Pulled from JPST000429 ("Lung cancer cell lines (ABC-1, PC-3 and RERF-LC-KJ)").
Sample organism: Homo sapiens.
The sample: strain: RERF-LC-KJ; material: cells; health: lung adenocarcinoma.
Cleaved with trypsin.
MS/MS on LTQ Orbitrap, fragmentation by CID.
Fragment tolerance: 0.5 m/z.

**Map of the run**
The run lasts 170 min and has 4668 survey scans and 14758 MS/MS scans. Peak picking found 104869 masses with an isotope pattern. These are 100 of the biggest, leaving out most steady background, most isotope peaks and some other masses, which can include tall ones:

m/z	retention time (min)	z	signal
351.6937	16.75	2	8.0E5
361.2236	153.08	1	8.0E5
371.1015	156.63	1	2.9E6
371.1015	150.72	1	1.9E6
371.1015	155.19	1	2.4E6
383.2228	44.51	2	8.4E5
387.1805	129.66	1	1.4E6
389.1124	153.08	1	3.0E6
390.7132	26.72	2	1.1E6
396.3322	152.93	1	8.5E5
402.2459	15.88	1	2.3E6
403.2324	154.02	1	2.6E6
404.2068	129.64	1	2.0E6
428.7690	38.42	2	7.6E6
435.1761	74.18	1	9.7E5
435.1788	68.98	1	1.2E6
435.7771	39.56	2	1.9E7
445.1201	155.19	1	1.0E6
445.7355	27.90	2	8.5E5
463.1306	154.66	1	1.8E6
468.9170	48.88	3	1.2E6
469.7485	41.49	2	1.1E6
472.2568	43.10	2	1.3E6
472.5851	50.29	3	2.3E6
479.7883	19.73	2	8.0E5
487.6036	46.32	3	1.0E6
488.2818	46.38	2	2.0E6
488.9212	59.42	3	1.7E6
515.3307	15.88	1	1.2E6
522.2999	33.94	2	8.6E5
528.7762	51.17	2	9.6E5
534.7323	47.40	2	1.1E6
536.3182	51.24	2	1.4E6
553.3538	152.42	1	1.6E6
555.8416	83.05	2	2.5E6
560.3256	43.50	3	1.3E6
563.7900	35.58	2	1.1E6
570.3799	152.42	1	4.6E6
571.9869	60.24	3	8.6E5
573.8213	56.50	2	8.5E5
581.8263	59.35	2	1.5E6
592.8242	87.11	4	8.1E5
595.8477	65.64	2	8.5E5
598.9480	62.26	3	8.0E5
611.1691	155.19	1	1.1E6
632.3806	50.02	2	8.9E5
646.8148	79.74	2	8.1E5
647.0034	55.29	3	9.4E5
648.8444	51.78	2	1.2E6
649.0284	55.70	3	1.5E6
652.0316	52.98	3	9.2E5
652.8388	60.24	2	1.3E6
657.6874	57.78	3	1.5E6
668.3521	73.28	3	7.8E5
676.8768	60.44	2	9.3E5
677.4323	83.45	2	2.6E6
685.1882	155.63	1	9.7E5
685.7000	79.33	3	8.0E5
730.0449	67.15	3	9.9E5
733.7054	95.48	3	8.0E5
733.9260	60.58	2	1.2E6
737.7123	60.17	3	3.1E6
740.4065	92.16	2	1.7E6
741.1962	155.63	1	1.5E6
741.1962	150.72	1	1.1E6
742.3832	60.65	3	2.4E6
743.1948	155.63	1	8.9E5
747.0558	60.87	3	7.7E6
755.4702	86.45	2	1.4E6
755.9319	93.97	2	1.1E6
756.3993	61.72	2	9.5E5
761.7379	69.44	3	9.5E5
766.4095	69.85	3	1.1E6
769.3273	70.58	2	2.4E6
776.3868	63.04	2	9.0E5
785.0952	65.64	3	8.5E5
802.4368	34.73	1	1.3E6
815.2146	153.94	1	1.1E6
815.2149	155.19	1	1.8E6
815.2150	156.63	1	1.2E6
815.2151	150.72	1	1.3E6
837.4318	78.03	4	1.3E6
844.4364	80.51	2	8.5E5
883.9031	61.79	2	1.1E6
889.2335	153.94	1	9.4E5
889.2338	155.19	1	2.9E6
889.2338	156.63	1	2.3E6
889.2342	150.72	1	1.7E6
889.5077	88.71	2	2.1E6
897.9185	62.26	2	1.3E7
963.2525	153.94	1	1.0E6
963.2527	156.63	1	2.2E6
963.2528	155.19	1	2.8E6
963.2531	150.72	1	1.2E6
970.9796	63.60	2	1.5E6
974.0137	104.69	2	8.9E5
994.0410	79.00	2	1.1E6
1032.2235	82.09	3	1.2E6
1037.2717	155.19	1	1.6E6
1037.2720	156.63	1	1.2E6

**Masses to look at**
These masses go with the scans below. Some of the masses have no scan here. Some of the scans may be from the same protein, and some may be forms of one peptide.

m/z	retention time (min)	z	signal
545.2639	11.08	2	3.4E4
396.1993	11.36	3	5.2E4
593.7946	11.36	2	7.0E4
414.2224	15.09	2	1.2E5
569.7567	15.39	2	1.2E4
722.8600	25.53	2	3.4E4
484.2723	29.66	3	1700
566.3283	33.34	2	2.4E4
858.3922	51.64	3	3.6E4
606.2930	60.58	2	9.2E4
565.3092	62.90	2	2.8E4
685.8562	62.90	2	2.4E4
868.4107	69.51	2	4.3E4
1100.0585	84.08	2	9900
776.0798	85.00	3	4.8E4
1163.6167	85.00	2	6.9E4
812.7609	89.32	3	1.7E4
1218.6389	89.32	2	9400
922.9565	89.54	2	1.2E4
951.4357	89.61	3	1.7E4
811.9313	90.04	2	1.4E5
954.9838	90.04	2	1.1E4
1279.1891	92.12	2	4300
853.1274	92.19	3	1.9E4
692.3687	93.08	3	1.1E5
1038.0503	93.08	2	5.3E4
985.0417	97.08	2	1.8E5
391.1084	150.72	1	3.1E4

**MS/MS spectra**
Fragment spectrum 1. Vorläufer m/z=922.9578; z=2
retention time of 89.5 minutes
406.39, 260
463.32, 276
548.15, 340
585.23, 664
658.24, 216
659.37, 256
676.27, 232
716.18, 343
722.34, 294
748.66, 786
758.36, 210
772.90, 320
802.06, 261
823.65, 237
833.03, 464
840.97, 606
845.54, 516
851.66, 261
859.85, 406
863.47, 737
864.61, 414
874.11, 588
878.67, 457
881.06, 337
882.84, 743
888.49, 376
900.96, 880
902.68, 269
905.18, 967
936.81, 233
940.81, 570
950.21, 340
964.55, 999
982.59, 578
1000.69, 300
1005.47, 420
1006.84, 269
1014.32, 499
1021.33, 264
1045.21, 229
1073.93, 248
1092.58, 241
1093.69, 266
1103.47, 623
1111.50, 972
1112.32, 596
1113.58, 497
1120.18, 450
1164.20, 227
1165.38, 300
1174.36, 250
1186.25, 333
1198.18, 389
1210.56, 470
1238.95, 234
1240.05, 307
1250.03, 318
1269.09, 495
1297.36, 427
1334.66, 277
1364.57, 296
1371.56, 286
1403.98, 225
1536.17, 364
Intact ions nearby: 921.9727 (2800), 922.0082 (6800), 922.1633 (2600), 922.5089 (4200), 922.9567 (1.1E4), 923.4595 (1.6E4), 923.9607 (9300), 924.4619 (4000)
Leading candidate: SLSFLSVFTDGDLGDSGK (confidence 0.90)
Assigned peaks: 406.39 y4, 463.32 y5, 863.47 y9, 964.55 y10, 1111.50 y11, 1210.56 y12, 1297.36 y13, 548.15 b5, 982.59 b9, 1364.57 b13-H2O, 864.61 y9 isotope, 1112.32 y11 isotope

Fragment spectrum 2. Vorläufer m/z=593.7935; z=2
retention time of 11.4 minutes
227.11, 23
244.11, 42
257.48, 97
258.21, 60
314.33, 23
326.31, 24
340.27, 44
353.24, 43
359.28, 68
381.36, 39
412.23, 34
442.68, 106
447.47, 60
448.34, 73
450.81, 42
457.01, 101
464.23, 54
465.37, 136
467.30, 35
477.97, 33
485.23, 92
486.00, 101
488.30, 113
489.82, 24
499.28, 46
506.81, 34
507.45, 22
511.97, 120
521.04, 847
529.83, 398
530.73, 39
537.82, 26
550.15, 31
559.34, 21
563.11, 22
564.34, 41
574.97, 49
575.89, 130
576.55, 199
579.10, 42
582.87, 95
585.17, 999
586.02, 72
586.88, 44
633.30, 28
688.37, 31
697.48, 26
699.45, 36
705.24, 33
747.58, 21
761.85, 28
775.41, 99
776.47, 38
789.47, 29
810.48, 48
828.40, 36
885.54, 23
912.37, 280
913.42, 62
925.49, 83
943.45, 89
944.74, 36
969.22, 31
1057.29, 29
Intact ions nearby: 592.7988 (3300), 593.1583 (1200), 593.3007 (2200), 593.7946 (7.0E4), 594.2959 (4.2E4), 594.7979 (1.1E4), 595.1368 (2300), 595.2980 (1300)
Leading candidate: SRDEVTSHQK (confidence 0.90)
Assigned peaks: 412.23 y3, 499.28 y4, 699.45 y6, 828.40 y7, 943.45 y8, 244.11 b2, 359.28 b3, 488.30 b4, 688.37 b6, 775.41 b7, 912.37 b8, 457.01 b8^2, 521.04 b9^2, 258.21 y2-NH3, 810.48 y7-H2O, 925.49 y8-H2O, 227.11 b2-NH3, 511.97 b9-H2O^2, 559.34 a5, 585.17 prec-H2O^2, 776.47 b7 isotope, 913.42 b8 isotope

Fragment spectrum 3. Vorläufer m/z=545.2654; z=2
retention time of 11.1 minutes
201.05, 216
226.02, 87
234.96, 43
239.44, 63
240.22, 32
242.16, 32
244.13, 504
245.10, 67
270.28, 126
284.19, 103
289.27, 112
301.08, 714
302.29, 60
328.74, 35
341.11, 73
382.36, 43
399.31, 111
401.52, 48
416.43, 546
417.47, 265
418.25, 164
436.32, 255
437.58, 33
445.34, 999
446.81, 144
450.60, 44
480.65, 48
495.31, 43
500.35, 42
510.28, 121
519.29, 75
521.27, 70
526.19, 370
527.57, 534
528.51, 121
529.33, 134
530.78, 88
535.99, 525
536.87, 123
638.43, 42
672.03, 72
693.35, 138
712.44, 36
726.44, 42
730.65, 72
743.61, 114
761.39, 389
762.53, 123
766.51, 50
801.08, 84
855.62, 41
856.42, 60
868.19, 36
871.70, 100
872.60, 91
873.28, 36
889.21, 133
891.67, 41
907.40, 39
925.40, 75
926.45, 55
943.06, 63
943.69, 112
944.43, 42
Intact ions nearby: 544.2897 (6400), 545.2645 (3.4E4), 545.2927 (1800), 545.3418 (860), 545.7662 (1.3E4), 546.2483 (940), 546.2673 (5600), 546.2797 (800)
Leading candidate: AEQSQQEAAK (confidence 0.99)
Assigned peaks: 289.27 y3, 761.39 y7, 445.34 y8^2, 201.05 b2, 416.43 b4, 529.33 y5-NH3, 399.31 b4-NH3, 526.19 b5-H2O, 925.40 b9-H2O, 301.08 a3, 535.99 prec-H2O^2, 762.53 y7 isotope

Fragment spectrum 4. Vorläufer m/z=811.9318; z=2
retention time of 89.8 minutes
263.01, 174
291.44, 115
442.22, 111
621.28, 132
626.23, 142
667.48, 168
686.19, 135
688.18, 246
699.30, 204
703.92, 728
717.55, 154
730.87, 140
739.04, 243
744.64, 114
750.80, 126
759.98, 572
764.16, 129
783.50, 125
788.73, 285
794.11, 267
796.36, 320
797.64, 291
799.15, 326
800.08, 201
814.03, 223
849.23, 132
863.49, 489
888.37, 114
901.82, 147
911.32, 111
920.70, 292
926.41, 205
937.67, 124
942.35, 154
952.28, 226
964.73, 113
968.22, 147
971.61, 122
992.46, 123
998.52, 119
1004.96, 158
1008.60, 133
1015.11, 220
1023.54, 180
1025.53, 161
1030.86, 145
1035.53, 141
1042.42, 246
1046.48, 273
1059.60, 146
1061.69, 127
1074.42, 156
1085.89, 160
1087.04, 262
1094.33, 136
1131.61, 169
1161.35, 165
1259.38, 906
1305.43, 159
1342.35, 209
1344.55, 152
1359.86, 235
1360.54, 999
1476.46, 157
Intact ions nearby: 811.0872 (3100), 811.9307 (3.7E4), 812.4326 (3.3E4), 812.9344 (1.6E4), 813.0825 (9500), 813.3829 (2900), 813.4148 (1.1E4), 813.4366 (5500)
Leading candidate: FGLSSGLSNPVSLTPF (confidence 0.45); else something unlisted (confidence 0.55)
Assigned peaks: 263.01 y2, 759.98 y7, 1074.42 y10, 1131.61 y11, 1305.43 y13, 863.49 b9, 1259.38 b13, 1360.54 b14, 942.35 b10-H2O, 1042.42 b11-NH3

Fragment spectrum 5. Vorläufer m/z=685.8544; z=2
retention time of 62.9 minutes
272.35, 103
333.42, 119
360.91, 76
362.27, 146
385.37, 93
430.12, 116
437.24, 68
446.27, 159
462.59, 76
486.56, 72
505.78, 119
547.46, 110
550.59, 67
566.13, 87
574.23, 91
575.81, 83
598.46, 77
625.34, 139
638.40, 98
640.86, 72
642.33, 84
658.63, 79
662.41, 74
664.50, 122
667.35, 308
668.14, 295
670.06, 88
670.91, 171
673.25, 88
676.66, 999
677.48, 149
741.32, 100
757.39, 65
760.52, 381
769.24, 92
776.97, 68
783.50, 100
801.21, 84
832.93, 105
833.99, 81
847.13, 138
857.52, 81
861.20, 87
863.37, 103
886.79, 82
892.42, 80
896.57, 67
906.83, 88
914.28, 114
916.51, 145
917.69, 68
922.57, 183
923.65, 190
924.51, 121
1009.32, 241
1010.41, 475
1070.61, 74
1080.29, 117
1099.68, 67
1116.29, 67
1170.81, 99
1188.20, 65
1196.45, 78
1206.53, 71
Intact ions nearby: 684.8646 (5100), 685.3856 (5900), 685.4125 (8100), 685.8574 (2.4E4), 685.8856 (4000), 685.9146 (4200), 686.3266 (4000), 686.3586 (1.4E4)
Leading candidate: VGGFSYADVLGSAK (confidence 0.70); else something unlisted (confidence 0.30)
Assigned peaks: 362.27 y4, 574.23 y6, 760.52 y8, 923.65 y9, 462.59 y9^2, 1010.41 y10, 505.78 y10^2, 896.57 b9, 430.12 b5-H2O, 664.50 b7-H2O, 1206.53 b13-H2O, 676.66 prec-H2O^2, 924.51 y9 isotope

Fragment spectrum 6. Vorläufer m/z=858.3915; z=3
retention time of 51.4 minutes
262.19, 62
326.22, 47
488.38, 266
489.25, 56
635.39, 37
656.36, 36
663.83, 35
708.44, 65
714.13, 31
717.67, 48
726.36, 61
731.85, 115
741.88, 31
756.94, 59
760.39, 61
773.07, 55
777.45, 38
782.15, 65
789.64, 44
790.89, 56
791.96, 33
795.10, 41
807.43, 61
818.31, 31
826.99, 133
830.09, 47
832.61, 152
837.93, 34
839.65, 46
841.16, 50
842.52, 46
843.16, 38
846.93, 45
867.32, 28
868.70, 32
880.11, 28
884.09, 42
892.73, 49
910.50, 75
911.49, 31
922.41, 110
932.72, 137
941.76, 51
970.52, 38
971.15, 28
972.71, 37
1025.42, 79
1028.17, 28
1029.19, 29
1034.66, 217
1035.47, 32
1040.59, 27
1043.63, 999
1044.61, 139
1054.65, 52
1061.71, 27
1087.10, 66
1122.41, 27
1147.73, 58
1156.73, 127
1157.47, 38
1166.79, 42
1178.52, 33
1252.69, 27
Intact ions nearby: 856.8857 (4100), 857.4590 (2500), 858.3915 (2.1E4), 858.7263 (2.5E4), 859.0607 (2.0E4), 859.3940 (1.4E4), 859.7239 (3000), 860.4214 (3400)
Leading candidate: HIGLDSSSIGSGPGDAEADDGFPESR (confidence 0.90)
Assigned peaks: 262.19 y2, 488.38 y4, 635.39 y5, 807.43 y7, 922.41 y8, 731.85 y14^2, 760.39 y15^2, 832.61 y17^2, 910.50 b9, 1054.65 b11, 726.36 b16^2, 790.89 b17^2, 884.09 b19^2, 1043.63 b22^2, 1156.73 b24^2, 1034.66 b22-H2O^2, 932.72 y19^2 or b20-H2O^2, 489.25 y4 isotope, 911.49 b9 isotope

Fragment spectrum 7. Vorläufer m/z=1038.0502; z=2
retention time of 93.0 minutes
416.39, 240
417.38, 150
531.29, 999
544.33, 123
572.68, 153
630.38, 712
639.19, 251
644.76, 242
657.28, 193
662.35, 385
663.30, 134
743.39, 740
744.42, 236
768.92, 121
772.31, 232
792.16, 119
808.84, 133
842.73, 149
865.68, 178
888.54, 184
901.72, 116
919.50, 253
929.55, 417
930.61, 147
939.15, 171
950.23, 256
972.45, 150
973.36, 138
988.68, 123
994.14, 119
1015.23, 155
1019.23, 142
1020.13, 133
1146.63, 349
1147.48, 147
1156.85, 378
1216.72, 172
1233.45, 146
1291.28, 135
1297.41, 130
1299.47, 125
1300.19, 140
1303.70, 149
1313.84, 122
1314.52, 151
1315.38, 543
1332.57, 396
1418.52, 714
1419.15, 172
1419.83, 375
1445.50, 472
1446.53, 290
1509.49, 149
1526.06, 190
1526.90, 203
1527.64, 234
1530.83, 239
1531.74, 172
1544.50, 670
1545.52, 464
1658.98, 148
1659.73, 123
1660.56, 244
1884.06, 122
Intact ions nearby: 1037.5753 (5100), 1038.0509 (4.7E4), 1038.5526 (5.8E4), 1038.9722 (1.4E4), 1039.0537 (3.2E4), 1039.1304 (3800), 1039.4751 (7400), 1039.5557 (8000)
Leading candidate: AQESQIDFLNSVIVDLQR (confidence 0.99)
Assigned peaks: 416.39 y3, 531.29 y4, 630.38 y5, 743.39 y6, 842.73 y7, 929.55 y8, 1156.85 y10, 1303.70 y11, 1418.52 y12, 544.33 b5, 657.28 b6, 772.31 b7, 919.50 b8, 1146.63 b10, 1233.45 b11, 1332.57 b12, 1445.50 b13, 639.19 b6-H2O, 1314.52 b12-H2O, 1526.90 b14-H2O, 1527.64 b14-NH3, 1884.06 b17-NH3, 1659.73 b15 or y14, 930.61 y8 isotope, 1147.48 b10 isotope, 1446.53 b13 isotope

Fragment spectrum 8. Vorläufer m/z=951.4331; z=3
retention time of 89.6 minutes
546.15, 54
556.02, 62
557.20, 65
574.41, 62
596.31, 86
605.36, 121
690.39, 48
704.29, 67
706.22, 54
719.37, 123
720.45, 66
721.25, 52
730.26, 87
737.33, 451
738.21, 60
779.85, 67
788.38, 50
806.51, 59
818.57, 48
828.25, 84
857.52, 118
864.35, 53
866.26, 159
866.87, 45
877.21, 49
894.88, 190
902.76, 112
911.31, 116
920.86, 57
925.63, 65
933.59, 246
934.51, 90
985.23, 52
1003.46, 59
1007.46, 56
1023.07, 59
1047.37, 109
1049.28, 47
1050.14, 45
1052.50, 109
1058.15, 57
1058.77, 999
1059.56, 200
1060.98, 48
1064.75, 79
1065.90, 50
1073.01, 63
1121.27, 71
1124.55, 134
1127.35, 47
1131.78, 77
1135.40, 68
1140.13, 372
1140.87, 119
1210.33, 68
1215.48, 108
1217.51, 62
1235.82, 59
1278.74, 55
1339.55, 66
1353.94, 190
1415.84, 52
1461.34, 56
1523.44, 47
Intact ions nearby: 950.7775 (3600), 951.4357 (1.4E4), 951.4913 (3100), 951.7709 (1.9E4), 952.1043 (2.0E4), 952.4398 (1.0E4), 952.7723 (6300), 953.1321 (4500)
Leading candidate: SSLSGQ[Deamidated]SSM[Oxidation]SGQTVSTTDSSTSNRESVK (confidence 0.35); else SSLSGQSSM[Oxidation]SGQTVSTTDSSTSNRESVK selected as M+1 (confidence 0.10); else SSLSGQSSM[Oxidation]SGQ[Deamidated]TVSTTDSSTSNRESVK (confidence 0.05); else something unlisted (confidence 0.50)
Either deamidation, or the instrument picked a heavier isotope.
Assigned peaks, taking the likeliest candidate: 1007.46 y9, 605.36 y11^2, 1339.55 y26^2, 1060.98 b22^2, 1353.94 b27^2, 933.59 y18-H2O^2, 864.35 b9-H2O

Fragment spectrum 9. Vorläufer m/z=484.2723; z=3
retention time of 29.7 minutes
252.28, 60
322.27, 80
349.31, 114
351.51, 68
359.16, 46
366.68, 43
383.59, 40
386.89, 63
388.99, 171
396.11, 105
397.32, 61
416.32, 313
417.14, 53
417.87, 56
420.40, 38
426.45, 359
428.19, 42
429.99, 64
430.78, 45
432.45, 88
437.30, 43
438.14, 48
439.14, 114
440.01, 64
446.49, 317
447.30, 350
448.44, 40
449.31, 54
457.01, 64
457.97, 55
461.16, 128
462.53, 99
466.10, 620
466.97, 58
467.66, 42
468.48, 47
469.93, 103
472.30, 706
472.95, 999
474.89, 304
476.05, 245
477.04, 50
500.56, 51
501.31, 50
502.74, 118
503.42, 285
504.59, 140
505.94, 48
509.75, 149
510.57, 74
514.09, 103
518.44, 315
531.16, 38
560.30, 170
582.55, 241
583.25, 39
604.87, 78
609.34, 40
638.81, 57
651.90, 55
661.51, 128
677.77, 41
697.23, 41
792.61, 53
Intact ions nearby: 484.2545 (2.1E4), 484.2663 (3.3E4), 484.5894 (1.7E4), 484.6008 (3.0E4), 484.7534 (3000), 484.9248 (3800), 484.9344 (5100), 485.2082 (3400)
Leading candidate: VSTKSVSTTGSLQR (confidence 0.95)
Assigned peaks: 503.42 y4, 560.30 y5, 661.51 y6, 582.55 y11^2, 388.99 y11^3, 396.11 b8^2, 446.49 b9^2, 416.32 y3 or b4, 474.89 y9^2 or b10^2, 518.44 y10^2 or b11^2

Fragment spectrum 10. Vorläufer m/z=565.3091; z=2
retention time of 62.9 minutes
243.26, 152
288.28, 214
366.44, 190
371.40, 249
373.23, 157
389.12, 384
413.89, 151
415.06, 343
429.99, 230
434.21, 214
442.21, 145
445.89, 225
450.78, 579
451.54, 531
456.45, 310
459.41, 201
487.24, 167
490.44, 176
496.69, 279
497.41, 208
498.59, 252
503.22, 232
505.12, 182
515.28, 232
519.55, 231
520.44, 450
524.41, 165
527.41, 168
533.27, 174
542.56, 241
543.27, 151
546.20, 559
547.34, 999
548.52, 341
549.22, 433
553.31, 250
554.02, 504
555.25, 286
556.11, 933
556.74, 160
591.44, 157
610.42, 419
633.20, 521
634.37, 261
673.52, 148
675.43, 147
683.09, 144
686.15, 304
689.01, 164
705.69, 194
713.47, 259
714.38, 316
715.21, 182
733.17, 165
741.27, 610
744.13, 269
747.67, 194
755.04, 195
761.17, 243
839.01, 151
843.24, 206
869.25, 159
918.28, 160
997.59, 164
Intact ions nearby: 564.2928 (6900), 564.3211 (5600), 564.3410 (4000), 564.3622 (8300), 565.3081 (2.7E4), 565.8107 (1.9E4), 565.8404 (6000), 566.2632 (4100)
Leading candidate: LAALQLMQQN (confidence 0.99)
Assigned peaks: 389.12 y3, 520.44 y4, 633.20 y5, 761.17 y6, 497.41 b5, 610.42 b6, 741.27 b7, 869.25 b8, 997.59 b9, 503.22 y4-NH3, 556.11 prec-H2O^2, 634.37 y5 isotope

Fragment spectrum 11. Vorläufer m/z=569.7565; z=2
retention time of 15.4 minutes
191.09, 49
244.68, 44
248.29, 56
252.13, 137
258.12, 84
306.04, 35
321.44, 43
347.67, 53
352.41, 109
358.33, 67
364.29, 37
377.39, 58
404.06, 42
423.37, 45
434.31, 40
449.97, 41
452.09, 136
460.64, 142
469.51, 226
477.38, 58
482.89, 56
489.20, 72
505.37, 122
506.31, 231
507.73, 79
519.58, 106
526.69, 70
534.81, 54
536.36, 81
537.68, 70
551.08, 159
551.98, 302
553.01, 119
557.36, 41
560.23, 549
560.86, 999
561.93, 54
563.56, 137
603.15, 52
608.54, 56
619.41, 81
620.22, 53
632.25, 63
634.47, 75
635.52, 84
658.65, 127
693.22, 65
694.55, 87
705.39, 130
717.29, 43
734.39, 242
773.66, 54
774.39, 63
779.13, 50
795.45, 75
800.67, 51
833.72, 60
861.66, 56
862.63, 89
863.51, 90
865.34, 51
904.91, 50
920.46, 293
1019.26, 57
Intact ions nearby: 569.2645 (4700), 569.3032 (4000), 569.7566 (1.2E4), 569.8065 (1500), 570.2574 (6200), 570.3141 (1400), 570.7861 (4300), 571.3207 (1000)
Leading candidate: SMSQAETEGAK (confidence 0.90)
Assigned peaks: 705.39 y7, 920.46 y9, 460.64 y9^2, 306.04 b3, 434.31 b4, 258.12 y3-NH3, 717.29 b7-H2O, 191.09 a2, 505.37 y5 or b5, 560.86 prec-H2O^2

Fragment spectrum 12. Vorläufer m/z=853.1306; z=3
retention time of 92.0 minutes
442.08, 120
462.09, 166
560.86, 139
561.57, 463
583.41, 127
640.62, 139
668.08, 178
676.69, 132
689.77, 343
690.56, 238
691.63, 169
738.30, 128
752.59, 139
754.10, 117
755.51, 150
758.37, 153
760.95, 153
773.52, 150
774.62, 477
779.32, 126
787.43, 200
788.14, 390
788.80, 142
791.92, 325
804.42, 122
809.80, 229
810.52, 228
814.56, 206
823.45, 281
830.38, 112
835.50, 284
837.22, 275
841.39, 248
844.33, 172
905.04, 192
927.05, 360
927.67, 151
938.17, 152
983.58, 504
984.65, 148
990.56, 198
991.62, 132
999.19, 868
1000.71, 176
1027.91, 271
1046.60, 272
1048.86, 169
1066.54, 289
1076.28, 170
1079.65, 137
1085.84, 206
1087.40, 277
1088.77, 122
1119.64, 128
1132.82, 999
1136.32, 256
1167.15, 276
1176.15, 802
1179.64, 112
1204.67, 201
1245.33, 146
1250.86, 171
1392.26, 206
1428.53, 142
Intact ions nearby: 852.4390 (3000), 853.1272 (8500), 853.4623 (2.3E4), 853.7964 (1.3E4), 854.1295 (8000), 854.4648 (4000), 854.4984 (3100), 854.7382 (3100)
Leading candidate: DSDKPETPPVVNVPVPVLIGPISGM (confidence 0.99)
Assigned peaks: 561.57 y6, 787.43 y8, 983.58 y10, 1179.64 y12, 773.52 b7, 1066.54 b10, 583.41 b11^2, 640.62 b12^2, 689.77 b13^2, 738.30 b14^2, 788.14 b15^2, 999.19 b19^2, 1027.91 b20^2, 1076.28 b21^2, 1132.82 b22^2, 1176.15 b23^2, 1204.67 b24^2, 984.65 y10 isotope

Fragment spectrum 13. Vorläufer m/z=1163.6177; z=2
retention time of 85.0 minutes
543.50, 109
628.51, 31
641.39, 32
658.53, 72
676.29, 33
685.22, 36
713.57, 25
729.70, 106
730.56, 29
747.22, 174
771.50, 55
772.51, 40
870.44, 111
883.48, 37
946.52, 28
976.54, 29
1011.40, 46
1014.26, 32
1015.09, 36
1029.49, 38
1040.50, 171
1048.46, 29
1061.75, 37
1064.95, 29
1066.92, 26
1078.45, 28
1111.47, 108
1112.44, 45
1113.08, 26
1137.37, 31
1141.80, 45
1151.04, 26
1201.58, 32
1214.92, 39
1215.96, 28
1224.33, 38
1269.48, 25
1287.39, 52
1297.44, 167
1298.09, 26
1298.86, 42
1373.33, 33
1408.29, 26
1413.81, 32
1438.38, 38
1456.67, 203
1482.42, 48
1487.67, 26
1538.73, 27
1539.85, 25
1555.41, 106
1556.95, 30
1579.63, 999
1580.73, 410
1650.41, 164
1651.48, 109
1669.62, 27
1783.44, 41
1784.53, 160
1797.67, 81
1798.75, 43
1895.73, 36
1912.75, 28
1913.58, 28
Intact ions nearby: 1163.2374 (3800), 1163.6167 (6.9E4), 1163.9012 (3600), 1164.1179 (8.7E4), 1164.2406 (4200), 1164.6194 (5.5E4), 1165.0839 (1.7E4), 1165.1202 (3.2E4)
Leading candidate: LGETQFAPGQWAGIVLDEPIGK (confidence 0.99)
Assigned peaks: 543.50 y5, 870.44 y8, 1040.50 y10, 1111.47 y11, 1297.44 y12, 1579.63 y15, 1797.67 y17, 1078.45 y20^2, 676.29 b6, 747.22 b7, 1029.49 b10, 1456.67 b14, 1555.41 b15, 1912.75 b18, 1011.40 b10-H2O, 1269.48 b12-NH3, 1538.73 b15-NH3, 1895.73 b18-NH3, 1650.41 y16 or b16-H2O, 1112.44 y11 isotope, 1539.85 b15-NH3 isotope, 1580.73 y15 isotope, 1798.75 y17 isotope, 1913.58 b18 isotope

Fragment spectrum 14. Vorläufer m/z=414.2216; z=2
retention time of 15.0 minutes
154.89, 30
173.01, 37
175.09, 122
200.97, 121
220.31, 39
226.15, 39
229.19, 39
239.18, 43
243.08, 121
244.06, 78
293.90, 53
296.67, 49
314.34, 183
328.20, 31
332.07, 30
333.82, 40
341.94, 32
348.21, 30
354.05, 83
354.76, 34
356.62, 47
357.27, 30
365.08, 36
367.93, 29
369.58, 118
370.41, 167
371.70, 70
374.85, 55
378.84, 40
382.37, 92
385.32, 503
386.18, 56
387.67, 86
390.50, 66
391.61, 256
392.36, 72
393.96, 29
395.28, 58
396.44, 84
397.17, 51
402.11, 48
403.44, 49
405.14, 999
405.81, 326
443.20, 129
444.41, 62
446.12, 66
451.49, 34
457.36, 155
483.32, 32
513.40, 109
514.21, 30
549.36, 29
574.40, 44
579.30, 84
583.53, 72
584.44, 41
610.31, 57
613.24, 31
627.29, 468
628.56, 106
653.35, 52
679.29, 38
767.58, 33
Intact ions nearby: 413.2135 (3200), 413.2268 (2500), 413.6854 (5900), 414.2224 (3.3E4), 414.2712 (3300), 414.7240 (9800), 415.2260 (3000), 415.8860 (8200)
Leading candidate: AENQPIR (confidence 0.35); else something unlisted (confidence 0.65)
Assigned peaks: 175.09 y1, 385.32 y3, 513.40 y4, 627.29 y5, 314.34 y5^2, 200.97 b2, 443.20 b4, 653.35 b6, 610.31 y5-NH3, 173.01 a2, 405.14 prec-H2O^2, 386.18 y3 isotope, 514.21 y4 isotope

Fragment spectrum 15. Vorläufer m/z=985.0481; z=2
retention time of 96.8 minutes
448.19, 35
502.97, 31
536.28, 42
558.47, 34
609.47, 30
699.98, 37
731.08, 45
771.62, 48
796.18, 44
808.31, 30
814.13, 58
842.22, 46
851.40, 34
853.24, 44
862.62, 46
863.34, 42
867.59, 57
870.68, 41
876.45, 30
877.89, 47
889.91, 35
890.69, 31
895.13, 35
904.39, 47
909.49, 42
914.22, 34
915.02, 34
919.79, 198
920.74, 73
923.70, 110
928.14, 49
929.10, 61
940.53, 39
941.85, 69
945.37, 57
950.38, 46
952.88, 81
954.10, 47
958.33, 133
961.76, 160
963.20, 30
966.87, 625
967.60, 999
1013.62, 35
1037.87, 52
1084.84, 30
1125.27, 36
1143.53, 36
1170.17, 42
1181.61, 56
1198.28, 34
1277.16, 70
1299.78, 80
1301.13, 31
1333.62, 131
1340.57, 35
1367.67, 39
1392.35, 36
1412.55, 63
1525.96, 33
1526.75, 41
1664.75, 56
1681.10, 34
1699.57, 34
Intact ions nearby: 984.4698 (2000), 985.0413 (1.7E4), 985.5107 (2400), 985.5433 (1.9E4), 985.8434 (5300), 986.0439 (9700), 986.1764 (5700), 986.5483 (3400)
Leading candidate: SLLQILRQDMTPGGGPGAR selected as M+2 (confidence 0.40); else DRATNSKATTPKPQKPTK (confidence 0.20); else something unlisted (confidence 0.40)
Different peptides fit this precursor.
Assigned peaks, taking the likeliest candidate: 1143.53 y12, 1525.96 y15, 940.53 y18^2, 952.88 b8, 1181.61 b10-NH3

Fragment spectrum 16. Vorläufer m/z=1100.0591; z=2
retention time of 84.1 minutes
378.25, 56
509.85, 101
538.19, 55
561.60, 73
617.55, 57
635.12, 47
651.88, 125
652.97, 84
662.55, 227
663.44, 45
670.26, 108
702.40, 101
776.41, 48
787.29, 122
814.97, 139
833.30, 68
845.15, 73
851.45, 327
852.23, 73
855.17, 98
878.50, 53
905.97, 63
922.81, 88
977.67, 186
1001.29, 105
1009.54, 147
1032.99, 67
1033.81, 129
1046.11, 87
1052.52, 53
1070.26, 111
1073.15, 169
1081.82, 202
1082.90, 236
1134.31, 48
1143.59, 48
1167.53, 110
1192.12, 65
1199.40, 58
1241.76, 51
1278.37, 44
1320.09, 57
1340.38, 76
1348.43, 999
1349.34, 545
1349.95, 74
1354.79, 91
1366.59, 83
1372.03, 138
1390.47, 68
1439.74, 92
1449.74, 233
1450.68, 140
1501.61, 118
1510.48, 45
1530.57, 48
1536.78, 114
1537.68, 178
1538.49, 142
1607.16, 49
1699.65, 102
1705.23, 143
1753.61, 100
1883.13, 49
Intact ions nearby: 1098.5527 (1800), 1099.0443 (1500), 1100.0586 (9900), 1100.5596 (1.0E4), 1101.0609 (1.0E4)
Leading candidate: VVWDYSTPEISLFSEEGLK (confidence 0.99)
Assigned peaks: 662.55 y6, 1009.54 y9, 1348.43 y12, 1449.74 y13, 1536.78 y14, 1699.65 y15, 1001.29 y17^2, 851.45 b7, 1390.47 b12, 1537.68 b13, 1753.61 b15, 617.55 y11-H2O^2, 833.30 b7-H2O, 635.12 a5, 1349.34 y12 isotope, 1450.68 y13 isotope, 1538.49 b13 isotope

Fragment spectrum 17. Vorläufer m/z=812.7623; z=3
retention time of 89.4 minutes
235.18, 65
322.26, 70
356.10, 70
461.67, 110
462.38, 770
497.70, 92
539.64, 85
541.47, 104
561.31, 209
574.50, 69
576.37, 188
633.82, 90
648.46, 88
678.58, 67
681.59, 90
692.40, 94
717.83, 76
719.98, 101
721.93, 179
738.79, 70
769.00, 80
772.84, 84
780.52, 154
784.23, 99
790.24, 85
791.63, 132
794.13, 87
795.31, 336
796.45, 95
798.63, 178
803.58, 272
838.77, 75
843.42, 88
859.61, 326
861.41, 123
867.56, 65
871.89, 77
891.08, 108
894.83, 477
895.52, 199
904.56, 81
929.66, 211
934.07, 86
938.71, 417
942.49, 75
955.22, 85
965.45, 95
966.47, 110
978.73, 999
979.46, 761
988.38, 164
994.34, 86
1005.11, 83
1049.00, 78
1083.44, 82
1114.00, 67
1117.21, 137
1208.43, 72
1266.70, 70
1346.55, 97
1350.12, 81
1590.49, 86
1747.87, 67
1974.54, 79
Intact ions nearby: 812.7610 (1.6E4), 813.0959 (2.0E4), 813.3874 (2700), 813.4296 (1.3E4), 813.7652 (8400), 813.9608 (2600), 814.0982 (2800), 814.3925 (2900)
Leading candidate: IPAGAVSVFLGDTDVFGAASVPSMK (confidence 0.90)
Assigned peaks: 462.38 y4, 561.31 y5, 648.46 y6, 790.24 y8, 994.34 y10, 1208.43 y12, 871.89 y17^2, 1114.00 y23^2, 721.93 b15^2, 795.31 b16^2, 859.61 b18^2, 894.83 b19^2, 938.71 b20^2, 988.38 b21^2, 1005.11 y20-H2O^2, 322.26 b4-NH3, 929.66 b20-H2O^2, 979.46 b21-H2O^2

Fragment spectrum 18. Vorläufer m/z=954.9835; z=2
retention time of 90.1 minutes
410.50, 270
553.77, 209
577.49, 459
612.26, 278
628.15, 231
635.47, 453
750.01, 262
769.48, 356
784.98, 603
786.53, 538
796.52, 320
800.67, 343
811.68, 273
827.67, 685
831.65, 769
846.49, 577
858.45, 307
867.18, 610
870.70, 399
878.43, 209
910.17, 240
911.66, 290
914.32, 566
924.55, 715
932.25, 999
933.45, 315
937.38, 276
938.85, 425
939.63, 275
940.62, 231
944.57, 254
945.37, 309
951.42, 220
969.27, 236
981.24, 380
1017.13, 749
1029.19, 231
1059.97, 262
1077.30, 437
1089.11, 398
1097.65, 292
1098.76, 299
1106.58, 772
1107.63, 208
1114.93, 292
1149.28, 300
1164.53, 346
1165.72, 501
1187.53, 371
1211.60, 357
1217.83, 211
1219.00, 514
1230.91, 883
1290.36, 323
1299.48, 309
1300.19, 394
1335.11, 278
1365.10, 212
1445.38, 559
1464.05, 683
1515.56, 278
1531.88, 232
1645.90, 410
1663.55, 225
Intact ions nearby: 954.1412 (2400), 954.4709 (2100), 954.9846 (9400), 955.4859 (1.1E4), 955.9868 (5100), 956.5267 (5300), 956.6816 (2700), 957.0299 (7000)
Leading candidate: ETNTEDLFLEEAASLVK (confidence 0.90)
Assigned peaks: 846.49 y8, 1106.58 y10, 1335.11 y12, 1464.05 y13, 786.53 b7-NH3, 1645.90 b15-H2O, 1107.63 y10 isotope

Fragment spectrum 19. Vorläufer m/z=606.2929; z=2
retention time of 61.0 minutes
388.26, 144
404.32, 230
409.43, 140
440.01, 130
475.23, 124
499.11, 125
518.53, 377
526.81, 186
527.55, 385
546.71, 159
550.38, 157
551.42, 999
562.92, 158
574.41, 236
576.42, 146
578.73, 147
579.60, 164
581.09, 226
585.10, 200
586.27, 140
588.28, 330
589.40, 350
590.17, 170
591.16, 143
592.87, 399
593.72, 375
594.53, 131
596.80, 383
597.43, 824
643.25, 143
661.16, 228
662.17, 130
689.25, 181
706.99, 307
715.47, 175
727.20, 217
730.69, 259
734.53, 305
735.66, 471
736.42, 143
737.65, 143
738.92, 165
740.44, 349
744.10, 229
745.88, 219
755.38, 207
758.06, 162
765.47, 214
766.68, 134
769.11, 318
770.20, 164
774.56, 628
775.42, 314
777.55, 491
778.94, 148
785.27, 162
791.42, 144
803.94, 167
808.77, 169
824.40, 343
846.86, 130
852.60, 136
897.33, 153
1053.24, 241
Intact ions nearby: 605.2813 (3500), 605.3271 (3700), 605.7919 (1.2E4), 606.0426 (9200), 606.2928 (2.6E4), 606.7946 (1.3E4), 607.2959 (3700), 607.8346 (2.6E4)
Leading candidate: SANDSWFGSLK (confidence 0.99)
Assigned peaks: 404.32 y4, 551.42 y5, 824.40 y7, 527.55 y9^2, 562.92 y10^2, 388.26 b4, 475.23 b5, 661.16 b6, 643.25 b6-H2O, 597.43 prec-H2O^2, 662.17 b6 isotope

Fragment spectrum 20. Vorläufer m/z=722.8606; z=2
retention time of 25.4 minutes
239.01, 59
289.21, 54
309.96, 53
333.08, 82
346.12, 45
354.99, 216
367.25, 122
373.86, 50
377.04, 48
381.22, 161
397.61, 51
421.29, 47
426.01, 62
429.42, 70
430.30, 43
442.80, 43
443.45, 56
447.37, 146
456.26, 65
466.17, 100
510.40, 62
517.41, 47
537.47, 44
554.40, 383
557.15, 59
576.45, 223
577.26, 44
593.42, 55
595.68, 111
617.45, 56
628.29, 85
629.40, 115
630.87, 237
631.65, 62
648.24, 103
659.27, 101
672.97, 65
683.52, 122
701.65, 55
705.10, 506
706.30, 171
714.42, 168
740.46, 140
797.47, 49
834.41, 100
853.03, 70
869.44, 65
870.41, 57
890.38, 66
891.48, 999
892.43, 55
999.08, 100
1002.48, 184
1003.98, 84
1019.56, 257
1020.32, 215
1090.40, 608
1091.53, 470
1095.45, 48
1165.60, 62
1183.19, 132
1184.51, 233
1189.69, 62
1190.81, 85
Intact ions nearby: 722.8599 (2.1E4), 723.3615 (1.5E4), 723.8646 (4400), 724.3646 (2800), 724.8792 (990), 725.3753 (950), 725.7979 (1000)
Leading candidate: LAAVAQGEEENASR (confidence 0.99)
Assigned peaks: 333.08 y3, 447.37 y4, 576.45 y5, 705.10 y6, 834.41 y7, 891.48 y8, 1019.56 y9, 510.40 y9^2, 1090.40 y10, 1189.69 y11, 595.68 y11^2, 630.87 y12^2, 554.40 b6, 740.46 b8, 869.44 b9, 429.42 y4-H2O, 1002.48 y9-NH3, 537.47 b6-NH3, 593.42 b7-H2O, 1095.45 b11-NH3, 1165.60 b12-H2O, 577.26 y5 isotope, 892.43 y8 isotope, 1091.53 y10 isotope

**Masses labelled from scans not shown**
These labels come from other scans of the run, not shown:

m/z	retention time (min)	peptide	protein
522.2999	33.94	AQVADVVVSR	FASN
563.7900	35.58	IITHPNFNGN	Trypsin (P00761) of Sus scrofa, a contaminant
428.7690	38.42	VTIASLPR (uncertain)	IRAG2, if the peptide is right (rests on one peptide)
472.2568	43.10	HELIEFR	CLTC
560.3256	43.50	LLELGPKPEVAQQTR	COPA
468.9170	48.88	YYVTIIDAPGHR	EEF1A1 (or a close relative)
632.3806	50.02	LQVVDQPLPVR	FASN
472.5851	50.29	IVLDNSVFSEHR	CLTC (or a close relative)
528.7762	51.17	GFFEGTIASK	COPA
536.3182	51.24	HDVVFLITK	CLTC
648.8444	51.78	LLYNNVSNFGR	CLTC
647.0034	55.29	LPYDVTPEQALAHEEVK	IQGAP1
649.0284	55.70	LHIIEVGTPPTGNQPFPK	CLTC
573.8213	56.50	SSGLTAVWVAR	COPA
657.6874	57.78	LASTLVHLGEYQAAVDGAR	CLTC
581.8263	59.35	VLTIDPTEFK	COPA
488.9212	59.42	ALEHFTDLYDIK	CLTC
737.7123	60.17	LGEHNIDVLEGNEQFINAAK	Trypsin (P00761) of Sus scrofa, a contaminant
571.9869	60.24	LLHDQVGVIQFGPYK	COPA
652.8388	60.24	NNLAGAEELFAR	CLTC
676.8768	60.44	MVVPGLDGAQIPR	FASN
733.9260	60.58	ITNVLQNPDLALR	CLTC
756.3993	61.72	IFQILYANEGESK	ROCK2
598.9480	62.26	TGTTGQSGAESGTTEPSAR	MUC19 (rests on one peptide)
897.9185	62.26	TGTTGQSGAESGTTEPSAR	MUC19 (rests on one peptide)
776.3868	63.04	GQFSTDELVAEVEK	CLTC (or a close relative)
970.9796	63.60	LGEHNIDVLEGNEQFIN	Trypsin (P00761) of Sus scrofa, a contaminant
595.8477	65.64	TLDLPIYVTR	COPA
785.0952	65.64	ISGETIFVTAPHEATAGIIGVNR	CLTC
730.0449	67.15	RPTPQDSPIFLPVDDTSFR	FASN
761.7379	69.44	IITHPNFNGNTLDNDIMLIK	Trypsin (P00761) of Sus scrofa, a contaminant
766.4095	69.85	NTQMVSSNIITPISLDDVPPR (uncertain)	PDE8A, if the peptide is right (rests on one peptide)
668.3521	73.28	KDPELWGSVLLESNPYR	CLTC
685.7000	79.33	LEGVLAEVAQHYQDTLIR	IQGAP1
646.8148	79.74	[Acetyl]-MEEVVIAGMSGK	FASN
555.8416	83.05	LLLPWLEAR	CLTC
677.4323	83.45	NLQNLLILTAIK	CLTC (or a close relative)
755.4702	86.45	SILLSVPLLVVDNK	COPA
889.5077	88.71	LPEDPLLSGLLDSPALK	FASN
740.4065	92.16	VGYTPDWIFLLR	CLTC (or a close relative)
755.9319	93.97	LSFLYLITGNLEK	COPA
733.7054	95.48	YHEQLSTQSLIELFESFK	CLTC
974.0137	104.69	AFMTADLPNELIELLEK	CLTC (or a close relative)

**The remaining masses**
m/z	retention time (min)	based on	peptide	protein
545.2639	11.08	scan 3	AEQSQQEAAK	CLIP1
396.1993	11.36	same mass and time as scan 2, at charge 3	SRDEVTSHQK	CLIP1
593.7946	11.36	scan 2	SRDEVTSHQK	CLIP1
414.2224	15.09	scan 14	AENQPIR (only a guess)	-
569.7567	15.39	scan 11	SMSQAETEGAK	GCC2
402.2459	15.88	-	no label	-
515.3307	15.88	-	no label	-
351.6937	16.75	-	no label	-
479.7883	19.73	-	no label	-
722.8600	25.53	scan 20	LAAVAQGEEENASR	GCC2
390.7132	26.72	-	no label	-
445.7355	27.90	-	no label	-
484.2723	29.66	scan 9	VSTKSVSTTGSLQR	CLASP1
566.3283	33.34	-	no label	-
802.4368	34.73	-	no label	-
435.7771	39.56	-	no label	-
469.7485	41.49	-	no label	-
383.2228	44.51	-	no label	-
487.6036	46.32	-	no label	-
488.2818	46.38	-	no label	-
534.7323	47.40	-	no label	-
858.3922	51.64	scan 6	HIGLDSSSIGSGPGDAEADDGFPESR	ROCK2
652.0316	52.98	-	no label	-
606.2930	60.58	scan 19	SANDSWFGSLK	TJP2
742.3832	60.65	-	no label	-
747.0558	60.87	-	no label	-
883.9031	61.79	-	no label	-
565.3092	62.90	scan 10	LAALQLMQQN	CLUH
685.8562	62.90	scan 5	VGGFSYADVLGSAK (uncertain)	PFAS, if the peptide is right
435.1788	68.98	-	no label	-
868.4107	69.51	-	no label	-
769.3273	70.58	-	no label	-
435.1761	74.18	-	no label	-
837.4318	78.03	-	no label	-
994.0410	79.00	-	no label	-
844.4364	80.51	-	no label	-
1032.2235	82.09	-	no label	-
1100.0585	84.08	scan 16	VVWDYSTPEISLFSEEGLK	CRYBG2
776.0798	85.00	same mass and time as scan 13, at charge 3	LGETQFAPGQWAGIVLDEPIGK	CLIP1
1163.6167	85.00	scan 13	LGETQFAPGQWAGIVLDEPIGK	CLIP1
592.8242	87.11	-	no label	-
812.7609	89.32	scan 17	IPAGAVSVFLGDTDVFGAASVPSMK	WASHC2A
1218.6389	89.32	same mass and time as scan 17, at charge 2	IPAGAVSVFLGDTDVFGAASVPSMK	WASHC2A
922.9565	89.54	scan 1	SLSFLSVFTDGDLGDSGK	CLUH
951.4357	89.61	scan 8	SSLSGQ[Deamidated]SSM[Oxidation]SGQTVSTTDSSTSNRESVK (only a guess)	SASH1, if the peptide is right
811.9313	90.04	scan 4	FGLSSGLSNPVSLTPF (only a guess)	NUP153, if the peptide is right
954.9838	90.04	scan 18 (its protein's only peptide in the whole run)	ETNTEDLFLEEAASLVK	WWC3 (rests on one peptide)
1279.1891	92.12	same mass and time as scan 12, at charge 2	DSDKPETPPVVNVPVPVLIGPISGM	MON2
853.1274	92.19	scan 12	DSDKPETPPVVNVPVPVLIGPISGM	MON2
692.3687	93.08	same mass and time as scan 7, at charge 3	AQESQIDFLNSVIVDLQR	CLIP1
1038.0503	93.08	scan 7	AQESQIDFLNSVIVDLQR	CLIP1
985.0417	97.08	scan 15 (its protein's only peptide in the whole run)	SLLQILRQDMTPGGGPGAR selected as M+2 (only a guess)	LRP10, if the peptide is right (rests on one peptide)
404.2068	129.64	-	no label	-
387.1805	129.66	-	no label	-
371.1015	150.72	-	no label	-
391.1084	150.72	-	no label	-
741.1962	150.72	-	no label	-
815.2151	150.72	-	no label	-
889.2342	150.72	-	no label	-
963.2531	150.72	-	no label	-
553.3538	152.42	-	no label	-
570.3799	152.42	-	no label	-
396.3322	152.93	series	likely an ethoxylated polymer, in a series 44.026 Da apart in neutral mass	-
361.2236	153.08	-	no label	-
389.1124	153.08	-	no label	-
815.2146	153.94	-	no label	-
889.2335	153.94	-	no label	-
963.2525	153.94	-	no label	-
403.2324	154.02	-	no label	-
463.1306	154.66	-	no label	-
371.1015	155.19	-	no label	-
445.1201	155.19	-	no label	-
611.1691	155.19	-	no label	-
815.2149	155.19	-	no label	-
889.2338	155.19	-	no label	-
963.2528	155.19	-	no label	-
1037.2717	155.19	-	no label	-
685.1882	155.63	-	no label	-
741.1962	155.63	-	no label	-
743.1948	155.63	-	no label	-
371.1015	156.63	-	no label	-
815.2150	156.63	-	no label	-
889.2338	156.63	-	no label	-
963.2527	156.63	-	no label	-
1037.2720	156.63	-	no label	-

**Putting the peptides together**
- Scans 1 and 10: 2 peptides of Clustered mitochondria protein homolog (CLUH, O75153). These scans cover residues 155-172 and 623-632 of its 1309 residues.
- Scans 2, 3, 7 and 13: 4 peptides of CAP-Gly domain-containing linker protein 1 (CLIP1, P30622). These scans cover residues 77-98, 986-995, 1189-1198 and 1318-1335 of its 1438 residues.
- Scans 11 and 20: 2 peptides of GRIP and coiled-coil domain-containing protein 2 (GCC2, Q8IWJ2). These scans cover residues 1338-1348 and 1656-1669 of its 1684 residues.